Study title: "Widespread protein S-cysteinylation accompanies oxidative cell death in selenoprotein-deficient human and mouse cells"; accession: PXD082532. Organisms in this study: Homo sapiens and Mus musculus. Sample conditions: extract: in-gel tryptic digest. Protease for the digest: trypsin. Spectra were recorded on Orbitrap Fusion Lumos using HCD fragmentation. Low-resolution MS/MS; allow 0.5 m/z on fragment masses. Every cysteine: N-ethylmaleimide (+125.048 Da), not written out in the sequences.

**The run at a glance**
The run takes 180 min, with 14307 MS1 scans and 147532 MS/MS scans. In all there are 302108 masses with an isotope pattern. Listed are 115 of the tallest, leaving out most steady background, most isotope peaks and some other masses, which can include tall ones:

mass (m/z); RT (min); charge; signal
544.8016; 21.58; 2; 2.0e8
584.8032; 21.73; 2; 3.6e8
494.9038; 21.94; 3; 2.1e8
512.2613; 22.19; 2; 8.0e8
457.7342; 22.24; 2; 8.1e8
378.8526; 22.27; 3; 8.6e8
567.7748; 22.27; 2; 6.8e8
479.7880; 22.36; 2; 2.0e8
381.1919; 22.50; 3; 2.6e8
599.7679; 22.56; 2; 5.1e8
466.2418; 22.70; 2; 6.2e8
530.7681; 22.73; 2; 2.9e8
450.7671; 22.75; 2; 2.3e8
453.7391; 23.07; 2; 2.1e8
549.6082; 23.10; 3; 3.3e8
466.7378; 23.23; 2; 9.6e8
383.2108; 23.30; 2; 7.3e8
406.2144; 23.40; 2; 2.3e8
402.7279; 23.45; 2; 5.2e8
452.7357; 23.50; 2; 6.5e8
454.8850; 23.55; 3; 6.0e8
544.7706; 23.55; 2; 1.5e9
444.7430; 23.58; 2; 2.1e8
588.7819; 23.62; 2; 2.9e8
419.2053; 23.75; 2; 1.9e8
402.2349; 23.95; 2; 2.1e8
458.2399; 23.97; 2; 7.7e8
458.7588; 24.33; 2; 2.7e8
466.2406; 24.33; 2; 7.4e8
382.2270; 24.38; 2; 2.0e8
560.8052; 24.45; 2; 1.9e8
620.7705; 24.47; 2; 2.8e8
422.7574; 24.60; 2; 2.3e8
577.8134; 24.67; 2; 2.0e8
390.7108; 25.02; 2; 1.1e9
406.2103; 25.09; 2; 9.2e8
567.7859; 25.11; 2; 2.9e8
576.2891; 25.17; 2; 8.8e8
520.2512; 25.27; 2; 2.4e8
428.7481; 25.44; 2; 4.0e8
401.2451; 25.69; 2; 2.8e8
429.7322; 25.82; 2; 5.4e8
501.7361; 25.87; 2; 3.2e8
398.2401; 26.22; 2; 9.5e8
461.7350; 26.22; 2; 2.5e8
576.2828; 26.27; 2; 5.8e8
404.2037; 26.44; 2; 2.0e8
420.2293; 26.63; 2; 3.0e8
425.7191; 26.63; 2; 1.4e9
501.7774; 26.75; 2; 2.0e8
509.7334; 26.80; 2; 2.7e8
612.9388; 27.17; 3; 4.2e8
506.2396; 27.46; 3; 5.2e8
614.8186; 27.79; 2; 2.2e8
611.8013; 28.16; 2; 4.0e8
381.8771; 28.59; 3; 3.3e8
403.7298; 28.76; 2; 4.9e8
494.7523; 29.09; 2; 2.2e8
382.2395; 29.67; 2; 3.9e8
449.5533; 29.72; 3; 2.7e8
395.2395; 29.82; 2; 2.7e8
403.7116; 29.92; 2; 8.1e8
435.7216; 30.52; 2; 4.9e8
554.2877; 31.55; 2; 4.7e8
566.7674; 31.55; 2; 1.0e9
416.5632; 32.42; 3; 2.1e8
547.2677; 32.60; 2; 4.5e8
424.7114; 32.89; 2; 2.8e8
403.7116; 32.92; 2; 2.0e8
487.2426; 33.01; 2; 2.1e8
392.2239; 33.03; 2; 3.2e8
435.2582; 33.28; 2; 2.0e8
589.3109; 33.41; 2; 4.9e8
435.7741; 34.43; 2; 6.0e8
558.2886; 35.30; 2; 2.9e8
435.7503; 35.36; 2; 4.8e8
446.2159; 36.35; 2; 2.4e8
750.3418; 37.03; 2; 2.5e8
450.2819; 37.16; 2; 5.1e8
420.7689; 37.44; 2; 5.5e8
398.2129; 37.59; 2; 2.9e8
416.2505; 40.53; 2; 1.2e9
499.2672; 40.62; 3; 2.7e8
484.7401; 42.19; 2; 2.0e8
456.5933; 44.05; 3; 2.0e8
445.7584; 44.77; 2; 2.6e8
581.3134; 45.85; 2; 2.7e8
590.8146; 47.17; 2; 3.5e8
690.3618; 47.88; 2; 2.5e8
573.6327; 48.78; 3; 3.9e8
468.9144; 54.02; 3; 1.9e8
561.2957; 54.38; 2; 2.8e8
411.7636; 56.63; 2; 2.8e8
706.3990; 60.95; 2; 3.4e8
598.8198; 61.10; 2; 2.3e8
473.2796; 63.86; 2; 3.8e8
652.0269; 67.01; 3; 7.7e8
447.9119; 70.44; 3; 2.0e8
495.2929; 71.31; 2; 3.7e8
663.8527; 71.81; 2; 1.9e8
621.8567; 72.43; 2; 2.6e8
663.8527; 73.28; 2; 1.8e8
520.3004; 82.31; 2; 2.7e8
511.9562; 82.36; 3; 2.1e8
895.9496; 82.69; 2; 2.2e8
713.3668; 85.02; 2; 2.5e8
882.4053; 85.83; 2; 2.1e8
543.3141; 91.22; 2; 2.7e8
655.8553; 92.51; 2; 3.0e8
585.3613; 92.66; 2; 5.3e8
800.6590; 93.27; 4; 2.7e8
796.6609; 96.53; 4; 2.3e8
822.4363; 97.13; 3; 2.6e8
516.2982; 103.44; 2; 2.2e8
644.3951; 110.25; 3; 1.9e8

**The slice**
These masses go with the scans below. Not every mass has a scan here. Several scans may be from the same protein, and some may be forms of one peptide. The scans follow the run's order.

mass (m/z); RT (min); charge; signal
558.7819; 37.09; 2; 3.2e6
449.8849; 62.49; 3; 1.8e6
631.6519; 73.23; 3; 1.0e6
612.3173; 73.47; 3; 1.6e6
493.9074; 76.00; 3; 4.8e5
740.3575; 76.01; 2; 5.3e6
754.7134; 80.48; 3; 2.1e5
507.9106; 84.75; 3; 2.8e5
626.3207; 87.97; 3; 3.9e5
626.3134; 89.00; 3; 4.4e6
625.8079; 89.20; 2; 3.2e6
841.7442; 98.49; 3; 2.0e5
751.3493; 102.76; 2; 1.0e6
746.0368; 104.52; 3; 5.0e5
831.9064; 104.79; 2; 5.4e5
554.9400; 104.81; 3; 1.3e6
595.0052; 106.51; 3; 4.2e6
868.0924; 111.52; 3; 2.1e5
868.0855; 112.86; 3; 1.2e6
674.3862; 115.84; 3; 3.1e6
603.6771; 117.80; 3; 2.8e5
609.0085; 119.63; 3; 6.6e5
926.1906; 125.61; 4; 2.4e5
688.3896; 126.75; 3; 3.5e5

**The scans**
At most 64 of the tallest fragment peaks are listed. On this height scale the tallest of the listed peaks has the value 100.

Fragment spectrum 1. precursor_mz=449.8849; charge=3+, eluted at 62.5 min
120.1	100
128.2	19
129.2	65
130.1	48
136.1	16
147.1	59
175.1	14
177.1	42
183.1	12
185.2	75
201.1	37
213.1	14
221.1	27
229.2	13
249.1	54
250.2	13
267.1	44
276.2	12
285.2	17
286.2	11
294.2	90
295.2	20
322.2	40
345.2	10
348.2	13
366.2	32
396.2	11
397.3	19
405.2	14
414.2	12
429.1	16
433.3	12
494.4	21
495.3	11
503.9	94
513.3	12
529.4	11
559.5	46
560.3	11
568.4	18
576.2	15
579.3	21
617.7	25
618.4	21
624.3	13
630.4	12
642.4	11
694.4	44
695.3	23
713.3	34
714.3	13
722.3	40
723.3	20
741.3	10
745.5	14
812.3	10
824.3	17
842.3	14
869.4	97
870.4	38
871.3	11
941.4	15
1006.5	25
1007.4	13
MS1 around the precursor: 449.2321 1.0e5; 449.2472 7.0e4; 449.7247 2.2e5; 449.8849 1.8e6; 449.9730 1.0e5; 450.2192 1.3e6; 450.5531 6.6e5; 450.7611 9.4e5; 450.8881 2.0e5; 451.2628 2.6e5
Leading candidate: LVEHFCAEFK - 99%
Protein: Heat shock protein 105 kDa (HSPH1, Q92598, Homo sapiens)
What each peak is: 120.1 Imm-F, 129.2 y1-H2O, 147.1 y1, 185.2 a2, 213.1 b2, 276.2 y2-H2O, 294.2 y2, 405.2 y3-H2O, 494.4 y4, 503.9 y7 2+, 568.4 y8 2+, 617.7 y9 2+, 722.3 y5, 723.3 y5 13C, 869.4 y6, 870.4 y6 13C, 1006.5 y7, 1007.4 y7 13C

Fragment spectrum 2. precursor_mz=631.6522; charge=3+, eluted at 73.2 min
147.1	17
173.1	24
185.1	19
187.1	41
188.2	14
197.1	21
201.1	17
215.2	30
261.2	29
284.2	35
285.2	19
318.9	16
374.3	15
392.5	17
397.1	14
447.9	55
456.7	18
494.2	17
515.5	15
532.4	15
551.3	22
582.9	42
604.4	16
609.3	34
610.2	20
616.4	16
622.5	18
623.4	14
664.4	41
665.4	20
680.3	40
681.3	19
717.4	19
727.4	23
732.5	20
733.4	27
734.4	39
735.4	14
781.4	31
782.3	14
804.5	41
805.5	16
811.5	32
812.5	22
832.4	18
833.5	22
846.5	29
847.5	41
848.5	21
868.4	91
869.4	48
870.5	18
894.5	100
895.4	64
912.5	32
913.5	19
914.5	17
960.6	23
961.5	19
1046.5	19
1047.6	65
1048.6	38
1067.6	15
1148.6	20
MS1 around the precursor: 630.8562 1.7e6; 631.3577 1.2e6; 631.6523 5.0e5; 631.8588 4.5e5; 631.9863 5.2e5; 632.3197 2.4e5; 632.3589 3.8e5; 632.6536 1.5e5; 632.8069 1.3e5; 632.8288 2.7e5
Leading candidate: (ac)-VNTHGIFTISTASM(ox)VEK - 75%
Protein: Heat shock protein 105 kDa (HSPH1, Q92598, Homo sapiens), if the peptide is right
What each peak is: 147.1 y1, 447.9 b8-H2O 2+, 456.7 b8 2+, 494.2 b4, 551.3 b5, 609.3 y5, 664.4 b6, 665.4 b6 13C, 680.3 y6, 681.3 y6 13C, 781.4 y7, 782.3 y7 13C, 811.5 b7, 868.4 y8, 869.4 y8 13C, 894.5 b8-H2O, 895.4 b8-H2O 13C, 912.5 b8, 913.5 b8 13C

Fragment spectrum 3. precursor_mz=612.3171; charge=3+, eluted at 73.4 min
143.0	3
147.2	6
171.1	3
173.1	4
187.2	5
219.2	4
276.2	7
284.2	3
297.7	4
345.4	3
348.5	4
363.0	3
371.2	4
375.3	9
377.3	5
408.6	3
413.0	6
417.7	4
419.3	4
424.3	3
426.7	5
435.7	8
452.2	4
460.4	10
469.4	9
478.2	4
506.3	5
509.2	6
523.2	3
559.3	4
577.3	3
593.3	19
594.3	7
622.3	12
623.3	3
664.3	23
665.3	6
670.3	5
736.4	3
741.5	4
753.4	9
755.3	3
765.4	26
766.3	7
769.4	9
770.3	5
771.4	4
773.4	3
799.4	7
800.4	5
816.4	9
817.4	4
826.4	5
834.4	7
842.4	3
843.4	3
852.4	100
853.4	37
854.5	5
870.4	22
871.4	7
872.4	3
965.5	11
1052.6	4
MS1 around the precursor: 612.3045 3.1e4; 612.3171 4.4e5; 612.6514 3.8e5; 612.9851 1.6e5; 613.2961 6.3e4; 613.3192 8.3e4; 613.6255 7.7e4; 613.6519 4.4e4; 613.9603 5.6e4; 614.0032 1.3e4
Leading candidate: VNTHGIFTISTASMVEK - 99%
Protein: Heat shock protein 105 kDa (HSPH1, Q92598, Homo sapiens)
What each peak is: 147.2 y1, 276.2 y2, 375.3 y3, 435.7 b8 2+, 452.2 b4, 506.3 y4, 509.2 b5, 593.3 y5, 622.3 b6, 623.3 b6 13C, 664.3 y6, 765.4 y7, 766.3 y7 13C, 769.4 b7, 770.3 b7 13C, 834.4 y8-H2O, 852.4 y8, 853.4 y8 13C, 870.4 b8, 871.4 b8 13C, 965.5 y9, 1052.6 b10-H2O

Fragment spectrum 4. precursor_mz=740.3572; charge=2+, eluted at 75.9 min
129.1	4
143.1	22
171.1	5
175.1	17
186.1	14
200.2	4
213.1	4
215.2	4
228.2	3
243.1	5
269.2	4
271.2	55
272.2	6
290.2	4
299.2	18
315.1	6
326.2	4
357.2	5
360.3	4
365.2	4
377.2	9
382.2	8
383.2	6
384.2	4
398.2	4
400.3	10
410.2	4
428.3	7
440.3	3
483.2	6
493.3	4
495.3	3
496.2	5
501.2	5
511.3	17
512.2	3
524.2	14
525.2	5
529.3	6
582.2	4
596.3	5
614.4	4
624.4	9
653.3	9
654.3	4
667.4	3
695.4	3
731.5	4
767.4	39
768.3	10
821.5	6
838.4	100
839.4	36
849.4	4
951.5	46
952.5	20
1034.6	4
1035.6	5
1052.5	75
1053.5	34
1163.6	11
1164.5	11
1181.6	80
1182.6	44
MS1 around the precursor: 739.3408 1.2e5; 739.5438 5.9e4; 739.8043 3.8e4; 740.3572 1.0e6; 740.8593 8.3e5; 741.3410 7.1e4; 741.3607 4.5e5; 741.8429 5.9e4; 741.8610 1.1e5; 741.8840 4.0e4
Leading candidate: AGGIETIANEFSDR - 99%
Protein: Heat shock protein 105 kDa (HSPH1, Q92598, Homo sapiens)
What each peak is: 129.1 b2, 175.1 y1, 186.1 b3, 271.2 a4, 290.2 y2, 299.2 b4, 377.2 y3, 400.3 a5, 410.2 b5-H2O, 428.3 b5, 501.2 a6, 511.3 b6-H2O, 524.2 y4, 525.2 y4 13C, 529.3 b6, 614.4 a7, 624.4 b7-H2O, 653.3 y5, 654.3 y5 13C, 695.4 b8-H2O, 731.5 parent-H2O 2+, 767.4 y6, 768.3 y6 13C, 821.5 y7-NH3, 838.4 y7, 839.4 y7 13C, 951.5 y8, 952.5 y8 13C, 1034.6 y9-H2O, 1035.6 y9-NH3, 1052.5 y9, 1053.5 y9 13C, 1163.6 y10-H2O, 1164.5 y10-NH3, 1181.6 y10, 1182.6 y10 13C

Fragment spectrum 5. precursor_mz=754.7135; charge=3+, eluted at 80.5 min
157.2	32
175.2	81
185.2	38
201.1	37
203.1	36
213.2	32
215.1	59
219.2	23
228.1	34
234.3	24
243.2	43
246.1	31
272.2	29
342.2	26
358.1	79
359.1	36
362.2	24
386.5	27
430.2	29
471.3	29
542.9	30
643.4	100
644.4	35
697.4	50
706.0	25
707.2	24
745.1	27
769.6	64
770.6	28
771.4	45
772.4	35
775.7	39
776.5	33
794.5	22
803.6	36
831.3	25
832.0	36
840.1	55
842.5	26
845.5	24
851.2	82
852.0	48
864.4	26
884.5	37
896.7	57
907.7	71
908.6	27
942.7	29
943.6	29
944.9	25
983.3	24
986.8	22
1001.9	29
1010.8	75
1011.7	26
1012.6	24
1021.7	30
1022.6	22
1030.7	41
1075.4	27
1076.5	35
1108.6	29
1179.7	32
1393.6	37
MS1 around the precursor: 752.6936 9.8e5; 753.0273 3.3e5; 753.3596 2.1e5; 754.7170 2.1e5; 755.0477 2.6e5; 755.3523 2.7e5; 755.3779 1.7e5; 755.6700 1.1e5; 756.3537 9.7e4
Leading candidate: TTSSAIYMN(deam)LASHIQPGTVNR - 80%; else TTSSAIYMNLASHIQPGTVNR via the M+1 peak - 10%
Protein: Transcriptional repressor p66-beta (GATAD2B, Q8WXI9, Homo sapiens)
What each peak is (first sequence): 157.2 y1-H2O, 175.2 y1, 203.1 b2, 386.5 y7 2+, 430.2 b5-H2O, 471.3 y4-H2O, 643.4 y6, 644.4 y6 13C, 771.4 y7, 842.5 y15-H2O 2+, 851.2 y15 2+, 884.5 y8, 1021.7 y9 or y19-H2O 2+, 1030.7 y19 2+, 1108.6 y10, 1179.7 y11

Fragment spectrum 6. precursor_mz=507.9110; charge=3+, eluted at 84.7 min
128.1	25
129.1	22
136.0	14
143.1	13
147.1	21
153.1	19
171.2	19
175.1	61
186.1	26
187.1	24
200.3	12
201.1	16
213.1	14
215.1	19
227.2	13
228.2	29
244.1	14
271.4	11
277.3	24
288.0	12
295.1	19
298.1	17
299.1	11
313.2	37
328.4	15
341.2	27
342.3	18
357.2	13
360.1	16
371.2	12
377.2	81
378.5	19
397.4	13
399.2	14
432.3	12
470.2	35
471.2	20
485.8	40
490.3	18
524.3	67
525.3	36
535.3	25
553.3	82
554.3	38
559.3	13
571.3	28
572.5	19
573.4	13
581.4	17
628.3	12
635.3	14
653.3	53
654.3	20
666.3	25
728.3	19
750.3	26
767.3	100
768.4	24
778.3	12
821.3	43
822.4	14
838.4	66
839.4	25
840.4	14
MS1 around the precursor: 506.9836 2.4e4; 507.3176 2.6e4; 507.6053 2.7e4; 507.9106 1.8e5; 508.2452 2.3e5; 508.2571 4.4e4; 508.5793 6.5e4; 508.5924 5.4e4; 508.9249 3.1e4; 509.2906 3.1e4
Relative to scan 4, this peptide measures about 42.01 Da heavier. The peaks in common include scan 4's y1, y3, y4, y5, y6 and y7. Moved by the same mass: that scan's b2 to 171.2, b3 to 228.2, b4 to 341.2, b5 to 470.2, b6 to 571.3.
Leading candidate: (ac)-AGGIETIANEFSDR - 80%
Protein: Heat shock protein 105 kDa (HSPH1, Q92598, Homo sapiens), if the peptide is right
What each peak is: 143.1 a2, 153.1 b2-H2O, 171.2 b2, 175.1 y1, 228.2 b3, 341.2 b4, 360.1 y3-NH3, 377.2 y3, 378.5 b8 2+, 470.2 b5, 524.3 y4, 553.3 b6-H2O, 554.3 b6-H2O 13C, 571.3 b6, 635.3 y5-H2O, 653.3 y5, 654.3 y5 13C, 750.3 y6-NH3, 767.3 y6, 768.4 y6 13C, 838.4 y7, 839.4 y7 13C

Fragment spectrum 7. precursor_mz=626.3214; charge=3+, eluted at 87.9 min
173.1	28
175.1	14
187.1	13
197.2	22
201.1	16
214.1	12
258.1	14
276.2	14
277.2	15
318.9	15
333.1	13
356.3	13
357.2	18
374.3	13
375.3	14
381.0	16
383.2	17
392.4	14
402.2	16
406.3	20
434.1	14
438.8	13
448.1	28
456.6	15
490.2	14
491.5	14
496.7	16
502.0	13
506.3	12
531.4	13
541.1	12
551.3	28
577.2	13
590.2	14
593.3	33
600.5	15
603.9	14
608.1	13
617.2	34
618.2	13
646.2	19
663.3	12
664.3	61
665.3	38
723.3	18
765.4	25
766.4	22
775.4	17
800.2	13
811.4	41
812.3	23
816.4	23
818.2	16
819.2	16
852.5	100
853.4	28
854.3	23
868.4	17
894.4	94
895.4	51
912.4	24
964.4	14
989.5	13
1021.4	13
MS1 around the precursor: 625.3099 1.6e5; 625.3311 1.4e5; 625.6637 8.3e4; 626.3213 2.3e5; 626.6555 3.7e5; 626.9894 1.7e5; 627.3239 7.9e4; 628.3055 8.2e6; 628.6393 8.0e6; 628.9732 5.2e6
Compared with scan 3, this peptide measures about 42.01 Da heavier. The peaks in common include that scan's y2, y3, y4, y5, y7 and y8. Shifted by that mass, divided by the ion's charge: that scan's b5 to 551.3, b8 to 912.4, b8 2+ to 456.6.
Leading candidate: (ac)-VNTHGIFTISTASMVEK - 85%
Protein: Heat shock protein 105 kDa (HSPH1, Q92598, Homo sapiens)
What each peak is: 258.1 y2-H2O, 276.2 y2, 357.2 b3 or y3-H2O, 375.3 y3, 383.2 y7 2+, 406.3 b7 2+, 456.6 b8 2+, 506.3 y4, 551.3 b5, 593.3 y5, 664.3 y6 or b6, 765.4 y7, 811.4 b7 or y15 2+, 852.5 y8, 853.4 y8 13C, 868.4 y16 2+, 894.4 b8-H2O, 895.4 b8-H2O 13C, 912.4 b8

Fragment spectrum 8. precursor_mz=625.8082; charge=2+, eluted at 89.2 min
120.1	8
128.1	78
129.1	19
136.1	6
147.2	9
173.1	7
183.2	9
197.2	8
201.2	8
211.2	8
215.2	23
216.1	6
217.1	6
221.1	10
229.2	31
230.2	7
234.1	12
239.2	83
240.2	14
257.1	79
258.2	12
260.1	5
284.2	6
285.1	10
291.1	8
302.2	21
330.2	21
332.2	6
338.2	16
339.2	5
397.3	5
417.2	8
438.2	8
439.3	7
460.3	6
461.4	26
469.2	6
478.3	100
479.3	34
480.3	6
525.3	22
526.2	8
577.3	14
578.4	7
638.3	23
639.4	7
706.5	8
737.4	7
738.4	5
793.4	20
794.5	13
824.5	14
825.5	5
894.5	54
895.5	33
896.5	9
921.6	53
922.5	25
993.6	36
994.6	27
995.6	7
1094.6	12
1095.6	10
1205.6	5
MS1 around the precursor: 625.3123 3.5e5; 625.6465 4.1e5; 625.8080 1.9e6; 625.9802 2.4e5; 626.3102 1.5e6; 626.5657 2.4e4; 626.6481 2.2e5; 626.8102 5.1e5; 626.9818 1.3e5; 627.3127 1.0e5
Leading candidate: CTPSVISFGSK - 99%
Protein: Heat shock protein 105 kDa (HSPH1, Q92598, Homo sapiens)
What each peak is: 120.1 Imm-F, 147.2 y1, 201.2 a1, 234.1 y2, 291.1 y3, 302.2 a2, 330.2 b2, 438.2 y4, 461.4 y9 2+, 525.3 y5, 526.2 y5 13C, 638.3 y6, 639.4 y6 13C, 737.4 y7, 824.5 y8, 825.5 y8 13C, 921.6 y9, 922.5 y9 13C

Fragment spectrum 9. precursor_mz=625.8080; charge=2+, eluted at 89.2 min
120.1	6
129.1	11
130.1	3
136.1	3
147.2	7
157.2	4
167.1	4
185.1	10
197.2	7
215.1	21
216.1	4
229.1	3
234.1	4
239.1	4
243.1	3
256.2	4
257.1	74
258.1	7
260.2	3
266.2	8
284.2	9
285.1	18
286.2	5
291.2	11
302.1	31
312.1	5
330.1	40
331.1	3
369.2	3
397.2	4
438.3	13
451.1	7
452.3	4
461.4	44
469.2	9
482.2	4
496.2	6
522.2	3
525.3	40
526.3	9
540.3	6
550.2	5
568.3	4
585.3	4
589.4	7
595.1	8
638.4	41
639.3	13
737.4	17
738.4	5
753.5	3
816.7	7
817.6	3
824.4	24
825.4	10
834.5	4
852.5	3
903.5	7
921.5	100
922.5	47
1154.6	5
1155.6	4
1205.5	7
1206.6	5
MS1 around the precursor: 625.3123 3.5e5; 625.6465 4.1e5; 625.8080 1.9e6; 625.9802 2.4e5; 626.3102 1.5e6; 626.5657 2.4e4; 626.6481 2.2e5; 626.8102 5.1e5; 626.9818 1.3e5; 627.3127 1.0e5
The same precursor as scan 8 and at about the same time. Shared peaks include that scan's y3, y4, y5, y6, y7, y8, y9 and y9 2+.
Leading candidate: CTPSVISFGSK - 99%
Protein: Heat shock protein 105 kDa (HSPH1, Q92598, Homo sapiens)
What each peak is: 120.1 Imm-F, 129.1 y1-H2O, 147.2 y1, 234.1 y2, 291.2 y3, 302.1 a2, 312.1 b2-H2O, 330.1 b2, 369.2 y7 2+, 438.3 y4, 461.4 y9 2+, 496.2 b4-H2O, 525.3 y5, 526.3 y5 13C, 585.3 a5, 595.1 b5-H2O, 638.4 y6, 639.3 y6 13C, 737.4 y7, 738.4 y7 13C, 824.4 y8, 825.4 y8 13C, 903.5 y9-H2O, 921.5 y9, 922.5 y9 13C

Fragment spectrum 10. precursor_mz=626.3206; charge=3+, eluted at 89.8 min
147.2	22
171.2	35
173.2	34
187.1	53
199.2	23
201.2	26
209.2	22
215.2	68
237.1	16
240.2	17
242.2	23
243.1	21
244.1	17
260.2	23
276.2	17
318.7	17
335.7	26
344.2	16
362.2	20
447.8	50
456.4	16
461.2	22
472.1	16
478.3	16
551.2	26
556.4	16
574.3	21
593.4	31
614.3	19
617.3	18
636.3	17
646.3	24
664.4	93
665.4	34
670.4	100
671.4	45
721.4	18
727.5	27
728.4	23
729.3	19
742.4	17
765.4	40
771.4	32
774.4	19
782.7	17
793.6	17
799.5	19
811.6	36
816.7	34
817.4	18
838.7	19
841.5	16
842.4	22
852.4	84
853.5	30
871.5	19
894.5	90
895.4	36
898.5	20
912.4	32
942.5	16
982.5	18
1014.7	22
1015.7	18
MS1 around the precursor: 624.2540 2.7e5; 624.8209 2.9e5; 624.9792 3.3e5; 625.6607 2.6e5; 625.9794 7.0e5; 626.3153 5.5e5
Same precursor as scan 7, but 2 min later. The peaks in common include that scan's b5, b8, y2, y5, y7 and y8.
Leading candidate: (ac)-VNTHGIFTISTASMVEK - 75%
Protein: Heat shock protein 105 kDa (HSPH1, Q92598, Homo sapiens), if the peptide is right
What each peak is: 147.2 y1, 276.2 y2, 447.8 b8-H2O 2+, 551.2 b5, 593.4 y5, 636.3 a6, 646.3 b6-H2O or y6-H2O, 664.4 y6 or b6, 765.4 y7, 811.6 y15 2+, 852.4 y8, 853.5 y8 13C, 912.4 b8

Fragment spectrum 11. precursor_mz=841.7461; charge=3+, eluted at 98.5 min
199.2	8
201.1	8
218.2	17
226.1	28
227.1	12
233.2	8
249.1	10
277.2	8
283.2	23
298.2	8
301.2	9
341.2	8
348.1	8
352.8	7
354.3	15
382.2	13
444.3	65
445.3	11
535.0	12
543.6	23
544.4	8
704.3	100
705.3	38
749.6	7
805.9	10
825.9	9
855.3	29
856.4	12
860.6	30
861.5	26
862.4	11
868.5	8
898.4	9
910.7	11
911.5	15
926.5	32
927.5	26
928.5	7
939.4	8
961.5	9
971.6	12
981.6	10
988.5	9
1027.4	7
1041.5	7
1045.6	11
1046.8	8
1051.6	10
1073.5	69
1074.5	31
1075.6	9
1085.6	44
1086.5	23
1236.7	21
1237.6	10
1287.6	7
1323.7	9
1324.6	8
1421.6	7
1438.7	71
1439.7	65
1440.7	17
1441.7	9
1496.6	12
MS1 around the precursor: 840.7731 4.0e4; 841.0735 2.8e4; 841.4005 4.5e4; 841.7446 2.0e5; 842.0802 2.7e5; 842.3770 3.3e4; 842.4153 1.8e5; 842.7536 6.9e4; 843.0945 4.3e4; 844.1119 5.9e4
Leading candidate: (+26)-RGPFELEAFYSDPQGVPYPEAK - 30%
Protein: Heat shock protein 105 kDa (HSPH1, Q92598, Homo sapiens), if the peptide is right
What each peak is: 201.1 y2-NH3, 218.2 y2, 352.8 y6 2+, 444.3 y4, 445.3 y4 13C, 543.6 y10 2+, 704.3 y6, 705.3 y6 13C, 825.9 y15-H2O 2+, 855.3 b7, 856.4 b7 13C, 860.6 y8, 910.7 b16 2+, 926.5 b8, 971.6 y9-NH3, 988.5 y9, 1045.6 a9, 1073.5 b9, 1074.5 b9 13C, 1085.6 y10, 1086.5 y10 13C, 1236.7 b10, 1237.6 b10 13C, 1287.6 y12, 1323.7 b11, 1324.6 b11 13C, 1421.6 b12-NH3, 1438.7 b12, 1439.7 b12 13C

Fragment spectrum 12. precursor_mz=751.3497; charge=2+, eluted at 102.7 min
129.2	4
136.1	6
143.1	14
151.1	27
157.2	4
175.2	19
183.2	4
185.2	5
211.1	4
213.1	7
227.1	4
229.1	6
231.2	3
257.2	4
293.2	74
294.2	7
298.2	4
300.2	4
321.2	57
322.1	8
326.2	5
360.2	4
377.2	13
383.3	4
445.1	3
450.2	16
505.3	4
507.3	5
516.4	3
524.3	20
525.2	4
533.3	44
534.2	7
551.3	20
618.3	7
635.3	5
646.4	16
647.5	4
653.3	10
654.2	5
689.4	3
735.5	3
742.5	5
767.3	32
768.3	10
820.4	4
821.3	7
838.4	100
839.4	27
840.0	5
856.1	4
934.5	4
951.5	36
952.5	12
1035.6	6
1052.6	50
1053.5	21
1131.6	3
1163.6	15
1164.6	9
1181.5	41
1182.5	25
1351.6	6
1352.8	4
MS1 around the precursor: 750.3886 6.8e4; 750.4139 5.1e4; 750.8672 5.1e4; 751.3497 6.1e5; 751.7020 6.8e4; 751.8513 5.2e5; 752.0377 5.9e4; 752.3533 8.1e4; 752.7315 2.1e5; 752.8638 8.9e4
Leading candidate: unidentified

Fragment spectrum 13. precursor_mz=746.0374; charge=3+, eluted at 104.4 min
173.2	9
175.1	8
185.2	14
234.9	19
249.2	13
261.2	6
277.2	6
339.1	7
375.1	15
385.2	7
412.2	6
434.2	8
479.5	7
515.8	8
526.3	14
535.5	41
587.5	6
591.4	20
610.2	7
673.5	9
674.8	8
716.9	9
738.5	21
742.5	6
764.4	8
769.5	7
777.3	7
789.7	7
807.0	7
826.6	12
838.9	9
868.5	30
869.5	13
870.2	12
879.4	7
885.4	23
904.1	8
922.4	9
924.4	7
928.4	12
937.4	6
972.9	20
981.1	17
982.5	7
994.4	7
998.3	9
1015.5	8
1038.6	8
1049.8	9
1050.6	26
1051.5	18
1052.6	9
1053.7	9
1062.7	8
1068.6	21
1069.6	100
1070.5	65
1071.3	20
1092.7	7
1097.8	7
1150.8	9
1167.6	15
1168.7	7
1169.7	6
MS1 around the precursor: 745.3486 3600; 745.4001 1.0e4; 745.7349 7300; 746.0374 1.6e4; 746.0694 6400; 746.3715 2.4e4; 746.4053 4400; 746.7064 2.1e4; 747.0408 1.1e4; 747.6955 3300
Leading candidate: KPVTDCVISVPSFFTDAER - 99%
Protein: Heat shock protein 105 kDa (HSPH1, Q92598, Homo sapiens)
What each peak is: 175.1 y1, 375.1 y3, 385.2 b6 2+, 535.5 y9 2+, 591.4 y5, 738.5 y6, 769.5 b6, 868.5 b7, 869.5 b7 13C, 885.4 y7, 1050.6 b9-H2O, 1051.5 b9-H2O 13C, 1068.6 b9, 1069.6 y9, 1070.5 y9 13C, 1167.6 b10

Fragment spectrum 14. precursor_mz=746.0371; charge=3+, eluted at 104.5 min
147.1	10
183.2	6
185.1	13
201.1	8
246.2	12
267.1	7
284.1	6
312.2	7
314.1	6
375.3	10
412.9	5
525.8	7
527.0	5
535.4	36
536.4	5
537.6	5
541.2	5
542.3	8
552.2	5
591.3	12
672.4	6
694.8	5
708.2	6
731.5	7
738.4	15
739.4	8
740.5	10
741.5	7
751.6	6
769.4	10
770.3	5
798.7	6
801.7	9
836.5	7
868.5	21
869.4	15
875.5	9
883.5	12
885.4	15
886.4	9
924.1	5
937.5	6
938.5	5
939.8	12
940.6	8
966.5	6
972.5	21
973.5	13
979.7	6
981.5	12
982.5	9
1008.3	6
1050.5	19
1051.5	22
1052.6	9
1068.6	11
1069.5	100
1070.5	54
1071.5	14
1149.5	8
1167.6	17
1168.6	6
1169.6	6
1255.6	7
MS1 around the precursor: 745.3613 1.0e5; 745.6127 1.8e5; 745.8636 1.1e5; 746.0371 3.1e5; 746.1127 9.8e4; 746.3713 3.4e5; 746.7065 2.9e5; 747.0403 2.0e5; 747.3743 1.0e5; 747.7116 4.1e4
The same precursor as scan 13 and at about the same time. The peaks in common include that scan's b9, b10, y3, y5, y6, y7, y9 and y9 2+.
Leading candidate: KPVTDCVISVPSFFTDAER - 99%
Protein: Heat shock protein 105 kDa (HSPH1, Q92598, Homo sapiens)
What each peak is: 375.3 y3, 535.4 y9 2+, 541.2 b5, 591.3 y5, 738.4 y6, 739.4 y6 13C, 769.4 b6, 770.3 b6 13C, 868.5 b7, 869.4 b7 13C, 885.4 y7, 886.4 y7 13C, 972.5 y8, 973.5 y8 13C, 981.5 b8, 982.5 b8 13C, 1050.5 b9-H2O, 1051.5 y9-H2O or b9-NH3, 1068.6 b9, 1069.5 y9, 1070.5 y9 13C, 1167.6 b10, 1255.6 y11

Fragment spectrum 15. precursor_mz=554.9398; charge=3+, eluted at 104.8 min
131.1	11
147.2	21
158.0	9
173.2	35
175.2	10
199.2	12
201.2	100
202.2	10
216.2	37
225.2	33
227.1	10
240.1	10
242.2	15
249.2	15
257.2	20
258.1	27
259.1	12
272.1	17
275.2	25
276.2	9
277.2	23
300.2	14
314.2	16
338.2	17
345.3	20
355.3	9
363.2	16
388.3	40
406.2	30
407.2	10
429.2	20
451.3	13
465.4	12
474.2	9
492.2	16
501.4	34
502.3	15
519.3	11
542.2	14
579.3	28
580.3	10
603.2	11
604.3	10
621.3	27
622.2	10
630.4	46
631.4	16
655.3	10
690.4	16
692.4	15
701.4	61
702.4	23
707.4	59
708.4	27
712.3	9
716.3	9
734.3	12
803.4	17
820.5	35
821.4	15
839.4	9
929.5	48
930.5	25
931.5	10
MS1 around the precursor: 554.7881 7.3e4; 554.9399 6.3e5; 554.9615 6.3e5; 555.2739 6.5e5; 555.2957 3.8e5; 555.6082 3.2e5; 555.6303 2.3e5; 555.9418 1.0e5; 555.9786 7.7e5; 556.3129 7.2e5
Leading candidate: SQFEELCAELLQK - 99%
Protein: Heat shock protein 105 kDa (HSPH1, Q92598, Homo sapiens)
What each peak is: 147.2 y1, 216.2 b2, 257.2 y2-H2O, 258.1 y2-NH3, 275.2 y2, 363.2 b3, 388.3 y3, 465.4 y7 2+, 474.2 b4-H2O, 492.2 b4, 501.4 y4, 502.3 y4 13C, 603.2 b5-H2O, 621.3 b5, 622.2 b5 13C, 630.4 y5, 631.4 y5 13C, 701.4 y6, 702.4 y6 13C, 734.3 b6, 929.5 y7, 930.5 y7 13C

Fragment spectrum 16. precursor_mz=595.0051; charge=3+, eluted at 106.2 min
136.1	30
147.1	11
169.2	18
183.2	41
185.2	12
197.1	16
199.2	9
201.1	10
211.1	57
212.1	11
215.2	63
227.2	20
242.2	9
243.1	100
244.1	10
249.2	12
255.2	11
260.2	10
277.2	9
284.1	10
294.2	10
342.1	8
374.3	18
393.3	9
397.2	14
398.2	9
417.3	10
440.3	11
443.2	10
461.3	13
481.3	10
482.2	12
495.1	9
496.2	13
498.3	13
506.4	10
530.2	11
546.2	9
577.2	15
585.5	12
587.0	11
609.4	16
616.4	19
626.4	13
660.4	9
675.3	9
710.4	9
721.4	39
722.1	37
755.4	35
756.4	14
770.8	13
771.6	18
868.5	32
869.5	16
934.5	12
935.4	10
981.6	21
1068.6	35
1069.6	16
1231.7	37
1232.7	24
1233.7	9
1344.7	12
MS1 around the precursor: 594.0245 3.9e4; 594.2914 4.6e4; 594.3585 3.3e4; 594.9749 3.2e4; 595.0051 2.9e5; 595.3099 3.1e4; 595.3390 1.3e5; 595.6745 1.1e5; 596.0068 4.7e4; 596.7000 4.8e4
Leading candidate: IEVPLYSLLEQTHLK - 99%
Protein: Heat shock protein 105 kDa (HSPH1, Q92598, Homo sapiens)
What each peak is: 136.1 Imm-Y, 147.1 y1, 199.2 y3 2+, 215.2 a2, 242.2 y2-H2O, 243.1 b2, 260.2 y2, 342.1 b3, 397.2 y3, 481.3 y4-NH3 or y12 3+, 498.3 y4, 609.4 y5-NH3, 616.4 y10 2+, 626.4 y5, 721.4 y12 2+, 755.4 y6, 756.4 y6 13C, 868.5 y7, 869.5 y7 13C, 981.6 y8, 1068.6 y9, 1069.6 y9 13C, 1231.7 y10, 1232.7 y10 13C, 1344.7 y11

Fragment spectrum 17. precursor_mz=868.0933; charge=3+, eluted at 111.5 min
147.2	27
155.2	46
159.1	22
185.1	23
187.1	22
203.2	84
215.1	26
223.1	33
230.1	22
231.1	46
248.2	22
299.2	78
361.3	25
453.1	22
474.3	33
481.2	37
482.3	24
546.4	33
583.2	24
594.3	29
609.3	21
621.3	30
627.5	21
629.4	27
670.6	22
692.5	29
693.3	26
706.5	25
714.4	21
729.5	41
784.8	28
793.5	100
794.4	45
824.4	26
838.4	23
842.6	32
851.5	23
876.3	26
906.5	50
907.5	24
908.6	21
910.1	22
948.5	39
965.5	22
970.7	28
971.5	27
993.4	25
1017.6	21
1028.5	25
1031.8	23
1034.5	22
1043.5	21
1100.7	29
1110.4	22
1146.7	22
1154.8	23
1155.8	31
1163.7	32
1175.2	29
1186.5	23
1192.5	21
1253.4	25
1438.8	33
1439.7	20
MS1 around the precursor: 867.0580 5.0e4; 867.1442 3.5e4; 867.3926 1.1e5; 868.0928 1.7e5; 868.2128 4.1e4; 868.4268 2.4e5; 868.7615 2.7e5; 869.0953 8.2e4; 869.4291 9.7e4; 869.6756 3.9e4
Leading candidate: VMYM(ox)GEEHLFSVEQITAM(ox)LLTK - 98%
Protein: Heat shock protein 105 kDa (HSPH1, Q92598, Homo sapiens)
What each peak is: 147.2 y1, 203.2 a2, 230.1 y2-H2O, 231.1 b2, 248.2 y2, 361.3 y3, 474.3 y4, 583.2 y15 3+, 621.3 y5, 627.5 b10 2+, 692.5 y6, 784.8 b13 2+, 793.5 y7, 794.4 y7 13C, 906.5 y8, 907.5 y8 13C, 993.4 b8, 1017.6 y9-NH3, 1031.8 y18 2+, 1034.5 y9, 1146.7 y10-NH3, 1163.7 y10, 1186.5 y20 2+, 1253.4 b10

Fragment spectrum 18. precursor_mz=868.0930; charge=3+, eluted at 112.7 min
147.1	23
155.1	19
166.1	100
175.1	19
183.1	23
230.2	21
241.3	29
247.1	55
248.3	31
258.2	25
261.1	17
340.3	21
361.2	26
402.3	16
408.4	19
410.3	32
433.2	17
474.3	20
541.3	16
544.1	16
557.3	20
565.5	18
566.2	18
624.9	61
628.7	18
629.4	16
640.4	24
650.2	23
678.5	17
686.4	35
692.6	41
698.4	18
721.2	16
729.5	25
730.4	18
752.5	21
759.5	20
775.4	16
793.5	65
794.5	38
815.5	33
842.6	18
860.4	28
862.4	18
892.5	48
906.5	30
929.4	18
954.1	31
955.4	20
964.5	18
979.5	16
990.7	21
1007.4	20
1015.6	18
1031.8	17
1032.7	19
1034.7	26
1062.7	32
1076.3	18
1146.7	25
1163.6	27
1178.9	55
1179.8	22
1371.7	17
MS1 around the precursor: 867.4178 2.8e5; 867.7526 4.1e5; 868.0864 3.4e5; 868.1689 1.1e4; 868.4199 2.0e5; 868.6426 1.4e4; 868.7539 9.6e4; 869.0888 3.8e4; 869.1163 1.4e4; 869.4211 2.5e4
The same precursor as scan 17. A modification may sit on another residue here, which would move the fragments between the two sites. The peaks in common include that scan's y3, y4, y6, y7, y8, y9, y10 and y18 2+.
Leading candidate: VM(ox)YMGEEHLFSVEQITAM(ox)LLTK - 98%
Protein: Heat shock protein 105 kDa (HSPH1, Q92598, Homo sapiens)
What each peak is: 147.1 y1, 230.2 y2-H2O or b2-NH3, 247.1 b2, 361.2 y3, 410.3 b3, 474.3 y4, 541.3 b4, 692.6 y6, 775.4 y7-H2O, 793.5 y7, 794.5 y7 13C, 862.4 parent-H2O 3+, 906.5 y8, 1031.8 y18 2+, 1034.7 y9, 1146.7 y10-NH3, 1163.6 y10, 1178.9 y20 2+

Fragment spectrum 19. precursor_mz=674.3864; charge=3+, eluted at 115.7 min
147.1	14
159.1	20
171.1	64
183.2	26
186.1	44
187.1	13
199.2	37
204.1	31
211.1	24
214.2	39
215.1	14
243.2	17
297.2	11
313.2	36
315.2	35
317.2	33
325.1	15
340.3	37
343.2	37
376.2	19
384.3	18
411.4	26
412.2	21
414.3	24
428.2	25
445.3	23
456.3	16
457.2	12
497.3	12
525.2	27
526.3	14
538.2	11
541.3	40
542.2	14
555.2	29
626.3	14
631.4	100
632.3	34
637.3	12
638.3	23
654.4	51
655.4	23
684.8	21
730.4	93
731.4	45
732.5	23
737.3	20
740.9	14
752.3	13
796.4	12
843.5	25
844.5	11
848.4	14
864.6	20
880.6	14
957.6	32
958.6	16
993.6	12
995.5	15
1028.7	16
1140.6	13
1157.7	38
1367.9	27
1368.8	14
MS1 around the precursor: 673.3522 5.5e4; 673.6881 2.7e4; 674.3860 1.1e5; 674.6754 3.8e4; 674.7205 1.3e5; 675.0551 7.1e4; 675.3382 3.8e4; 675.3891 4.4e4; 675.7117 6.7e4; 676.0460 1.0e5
Leading candidate: VVNVELPIEANLVWQLGK - 99%
Protein: Heat shock protein 105 kDa (HSPH1, Q92598, Homo sapiens)
What each peak is: 147.1 y1, 159.1 Imm-W, 171.1 a2, 186.1 y2-H2O, 199.2 b2, 204.1 y2, 313.2 b3, 317.2 y3, 384.3 a4, 445.3 y4, 497.3 b9 2+, 541.3 b5, 542.2 b5 13C, 631.4 y5, 632.3 y5 13C, 637.3 b6-NH3 or b12-H2O 2+, 654.4 b6, 655.4 b6 13C, 684.8 y12 2+, 730.4 y6, 731.4 y6 13C, 740.9 y13 2+, 843.5 y7, 844.5 y7 13C, 864.6 b8, 957.6 y8, 958.6 y8 13C, 993.6 b9, 1028.7 y9, 1140.6 y10-NH3, 1157.7 y10, 1367.9 y12, 1368.8 y12 13C

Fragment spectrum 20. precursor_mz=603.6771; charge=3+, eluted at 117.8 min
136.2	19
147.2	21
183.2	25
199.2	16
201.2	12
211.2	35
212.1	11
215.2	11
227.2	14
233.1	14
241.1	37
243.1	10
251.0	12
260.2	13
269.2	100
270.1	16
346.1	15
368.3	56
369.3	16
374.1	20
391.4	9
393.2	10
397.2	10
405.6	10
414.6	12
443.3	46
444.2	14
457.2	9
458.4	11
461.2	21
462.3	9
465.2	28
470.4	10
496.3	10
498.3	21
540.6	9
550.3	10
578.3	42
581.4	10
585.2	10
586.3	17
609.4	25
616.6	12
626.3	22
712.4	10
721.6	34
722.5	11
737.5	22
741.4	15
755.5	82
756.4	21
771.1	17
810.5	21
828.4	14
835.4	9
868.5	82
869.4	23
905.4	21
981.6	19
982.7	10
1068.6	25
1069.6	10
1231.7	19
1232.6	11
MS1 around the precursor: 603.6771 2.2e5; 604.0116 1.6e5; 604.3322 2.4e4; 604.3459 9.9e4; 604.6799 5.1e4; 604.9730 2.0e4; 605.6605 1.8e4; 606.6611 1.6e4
Relative to scan 16, the neutral mass is about 26.02 Da heavier. The peaks in common include that scan's y5, y6, y7, y8, y9, y10, y10 2+ and y12 2+. Shifted by that mass: scan 16's b2 to 269.2, b3 to 368.3.
Leading candidate: (+26)-IEVPLYSLLEQTHLK - 90%
Protein: Heat shock protein 105 kDa (HSPH1, Q92598, Homo sapiens)
What each peak is: 136.2 Imm-Y, 147.2 y1, 199.2 y3 2+, 241.1 a2, 260.2 y2, 269.2 b2, 368.3 b3, 369.3 b3 13C, 397.2 y3, 465.2 b4, 498.3 y4, 578.3 b5, 609.4 y5-NH3, 616.6 y10 2+, 626.3 y5, 721.6 y12 2+, 741.4 b6, 755.5 y6, 756.4 y6 13C, 771.1 y13 2+, 810.5 b7-H2O, 828.4 b7, 835.4 y14 2+, 868.5 y7, 869.4 y7 13C, 981.6 y8, 982.7 y8 13C, 1068.6 y9, 1069.6 y9 13C, 1231.7 y10, 1232.6 y10 13C

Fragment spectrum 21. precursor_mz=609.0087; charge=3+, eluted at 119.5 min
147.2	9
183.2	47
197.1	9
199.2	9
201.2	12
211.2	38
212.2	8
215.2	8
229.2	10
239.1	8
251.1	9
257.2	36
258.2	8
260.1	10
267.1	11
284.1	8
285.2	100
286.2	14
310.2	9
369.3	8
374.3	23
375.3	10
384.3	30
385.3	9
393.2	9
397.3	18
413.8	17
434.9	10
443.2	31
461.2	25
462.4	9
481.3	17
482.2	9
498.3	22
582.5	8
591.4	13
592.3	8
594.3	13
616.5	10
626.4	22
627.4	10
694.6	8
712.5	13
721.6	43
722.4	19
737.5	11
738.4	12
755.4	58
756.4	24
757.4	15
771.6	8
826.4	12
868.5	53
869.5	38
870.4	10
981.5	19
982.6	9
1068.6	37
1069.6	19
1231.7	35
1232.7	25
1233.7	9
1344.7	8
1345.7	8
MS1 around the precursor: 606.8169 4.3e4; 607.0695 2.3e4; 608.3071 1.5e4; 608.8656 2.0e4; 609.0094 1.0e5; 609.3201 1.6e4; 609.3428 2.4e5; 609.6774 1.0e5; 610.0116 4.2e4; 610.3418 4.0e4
Relative to scan 16, the neutral mass is about 42.01 Da heavier. Shared peaks include that scan's y6, y7, y8, y9, y10, y10 2+, y11 and y12 2+. Shifted by that mass: scan 16's b2 to 285.2, b3 to 384.3.
Leading candidate: (ac)-IEVPLYSLLEQTHLK - 85%
Protein: Heat shock protein 105 kDa (HSPH1, Q92598, Homo sapiens)
What each peak is: 147.2 y1, 199.2 y3 2+, 257.2 a2, 260.1 y2, 267.1 b2-H2O, 284.1 y7-H2O 3+, 285.2 b2, 384.3 b3, 385.3 b3 13C, 397.3 y3, 413.8 b7-H2O 2+, 434.9 y7 2+, 481.3 b4, 498.3 y4, 591.4 b10-H2O 2+, 594.3 b5, 616.5 y10 2+, 626.4 y5, 627.4 y5 13C, 712.5 y12-H2O 2+, 721.6 y12 2+, 738.4 y6-NH3, 755.4 y6, 756.4 y6 13C, 826.4 b7-H2O or y14-H2O 2+, 868.5 y7, 869.5 y7 13C, 981.5 y8, 982.6 y8 13C, 1068.6 y9, 1069.6 y9 13C, 1231.7 y10, 1232.7 y10 13C, 1344.7 y11, 1345.7 y11 13C

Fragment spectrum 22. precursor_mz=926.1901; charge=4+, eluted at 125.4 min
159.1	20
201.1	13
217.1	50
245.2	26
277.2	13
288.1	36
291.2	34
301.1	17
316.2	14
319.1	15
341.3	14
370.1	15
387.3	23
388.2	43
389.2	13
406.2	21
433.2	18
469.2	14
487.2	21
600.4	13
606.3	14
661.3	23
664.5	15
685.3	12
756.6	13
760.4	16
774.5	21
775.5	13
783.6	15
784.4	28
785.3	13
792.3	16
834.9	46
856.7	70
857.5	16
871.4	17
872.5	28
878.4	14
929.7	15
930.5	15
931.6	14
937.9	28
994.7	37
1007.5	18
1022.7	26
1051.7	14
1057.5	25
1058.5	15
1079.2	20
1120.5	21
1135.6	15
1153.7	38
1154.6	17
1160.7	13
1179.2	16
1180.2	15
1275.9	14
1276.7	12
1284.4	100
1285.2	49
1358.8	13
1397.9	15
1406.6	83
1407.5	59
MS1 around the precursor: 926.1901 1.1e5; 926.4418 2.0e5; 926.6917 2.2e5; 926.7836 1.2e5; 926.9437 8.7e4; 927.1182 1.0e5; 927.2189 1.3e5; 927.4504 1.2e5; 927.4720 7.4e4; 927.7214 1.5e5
Leading candidate: (ac)-EFSVTDAVPFPISLIWNHDSEDTEGVHEVFSR - 70%
Protein: Heat shock protein 105 kDa (HSPH1, Q92598, Homo sapiens), if the peptide is right
What each peak is: 159.1 Imm-W, 245.2 y2-NH3, 291.2 a2, 301.1 b2-H2O, 319.1 b2, 388.2 b3-H2O or y6 2+, 406.2 b3, 487.2 b4-H2O, 606.3 b5, 774.5 y6, 775.5 y6 13C, 792.3 b7, 856.7 y22 3+, 872.5 y15 2+, 929.7 y16 2+, 937.9 y24 3+, 994.7 y26 3+, 1022.7 y17 2+ or b27 3+, 1079.2 y18 2+, 1135.6 b10 or y19 2+, 1160.7 y10, 1179.2 y20 2+, 1284.4 y22 2+, 1406.6 y24 2+

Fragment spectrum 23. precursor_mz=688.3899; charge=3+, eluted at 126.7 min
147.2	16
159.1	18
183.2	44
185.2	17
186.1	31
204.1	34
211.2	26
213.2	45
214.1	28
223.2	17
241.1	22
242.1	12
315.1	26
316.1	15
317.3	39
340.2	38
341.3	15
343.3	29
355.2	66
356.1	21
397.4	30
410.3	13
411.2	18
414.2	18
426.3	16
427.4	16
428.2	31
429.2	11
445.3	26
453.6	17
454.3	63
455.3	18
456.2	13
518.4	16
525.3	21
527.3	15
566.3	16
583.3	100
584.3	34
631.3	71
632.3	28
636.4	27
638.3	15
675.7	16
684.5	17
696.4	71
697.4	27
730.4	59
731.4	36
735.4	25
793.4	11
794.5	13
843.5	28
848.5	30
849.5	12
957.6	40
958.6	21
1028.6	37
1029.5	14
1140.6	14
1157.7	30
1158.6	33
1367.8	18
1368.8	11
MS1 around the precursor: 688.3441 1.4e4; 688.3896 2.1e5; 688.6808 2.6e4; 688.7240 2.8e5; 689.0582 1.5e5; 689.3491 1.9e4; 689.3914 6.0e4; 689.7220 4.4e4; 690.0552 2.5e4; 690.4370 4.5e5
Against scan 19, the neutral mass is about 42.01 Da heavier. Recurring here: that scan's y5, y6, y7, y8, y9, y10, y12 and y12 2+. Shifted by that mass, divided by the ion's charge: scan 19's b2 to 241.1, b3 to 355.2, b5 to 583.3, b6 to 696.4, b9 2+ to 518.4.
Leading candidate: (ac)-VVNVELPIEANLVWQLGK - 85%
Protein: Heat shock protein 105 kDa (HSPH1, Q92598, Homo sapiens)
What each peak is: 147.2 y1, 159.1 Imm-W, 186.1 y2-H2O, 204.1 y2, 213.2 a2, 223.2 y4 2+ or b2-H2O, 241.1 b2, 317.3 y3, 355.2 b3, 356.1 b3 13C, 397.4 b7 2+, 428.2 y4-NH3, 429.2 y4-NH3 13C, 445.3 y4, 454.3 b4, 455.3 b4 13C, 518.4 b9 2+, 566.3 b5-NH3, 583.3 b5, 584.3 b5 13C, 631.3 y5, 632.3 y5 13C, 684.5 y12 2+, 696.4 b6, 697.4 b6 13C, 730.4 y6, 731.4 y6 13C, 793.4 b7, 843.5 y7, 957.6 y8, 958.6 y8 13C, 1028.6 y9, 1029.5 y9 13C, 1140.6 y10-NH3, 1157.7 y10, 1367.8 y12, 1368.8 y12 13C

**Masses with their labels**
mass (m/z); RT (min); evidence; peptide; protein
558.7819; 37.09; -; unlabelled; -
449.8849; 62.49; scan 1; LVEHFCAEFK; HSPH1
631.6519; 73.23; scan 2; (ac)-VNTHGIFTISTASM(ox)VEK (uncertain); HSPH1, if the peptide is right
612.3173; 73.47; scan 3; VNTHGIFTISTASMVEK; HSPH1
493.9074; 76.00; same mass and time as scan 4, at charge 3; AGGIETIANEFSDR; HSPH1
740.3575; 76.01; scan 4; AGGIETIANEFSDR; HSPH1
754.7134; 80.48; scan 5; TTSSAIYMN(deam)LASHIQPGTVNR (uncertain); GATAD2B
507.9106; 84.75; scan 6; (ac)-AGGIETIANEFSDR (uncertain); HSPH1, if the peptide is right
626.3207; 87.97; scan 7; (ac)-VNTHGIFTISTASMVEK; HSPH1
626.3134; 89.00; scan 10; (ac)-VNTHGIFTISTASMVEK (uncertain); HSPH1, if the peptide is right
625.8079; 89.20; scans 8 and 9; CTPSVISFGSK; HSPH1
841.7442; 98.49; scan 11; (+26)-RGPFELEAFYSDPQGVPYPEAK (only a guess); HSPH1, if the peptide is right
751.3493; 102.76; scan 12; unlabelled; -
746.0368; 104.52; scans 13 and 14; KPVTDCVISVPSFFTDAER; HSPH1
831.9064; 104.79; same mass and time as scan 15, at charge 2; SQFEELCAELLQK; HSPH1
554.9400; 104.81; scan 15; SQFEELCAELLQK; HSPH1
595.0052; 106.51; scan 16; IEVPLYSLLEQTHLK; HSPH1
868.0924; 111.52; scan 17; VMYM(ox)GEEHLFSVEQITAM(ox)LLTK; HSPH1
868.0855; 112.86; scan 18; VM(ox)YMGEEHLFSVEQITAM(ox)LLTK; HSPH1
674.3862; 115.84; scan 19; VVNVELPIEANLVWQLGK; HSPH1
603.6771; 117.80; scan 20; (+26)-IEVPLYSLLEQTHLK; HSPH1
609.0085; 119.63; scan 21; (ac)-IEVPLYSLLEQTHLK; HSPH1
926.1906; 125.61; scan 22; (ac)-EFSVTDAVPFPISLIWNHDSEDTEGVHEVFSR (uncertain); HSPH1, if the peptide is right
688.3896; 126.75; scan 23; (ac)-VVNVELPIEANLVWQLGK; HSPH1

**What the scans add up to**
- Scans 1, 3, 4, 7, 8, 9, 13, 14, 15, 16, 17, 18, 19, 20, 21 and 23: 9 peptides of Heat shock protein 105 kDa (HSPH1, Q92598, Homo sapiens). These scans cover residues 20-44, 103-124, 135-153, 240-249, 304-331, 484-500 and 591-608 of its 858 residues. Scans 2, 6, 10, 11 and 22 may belong here too.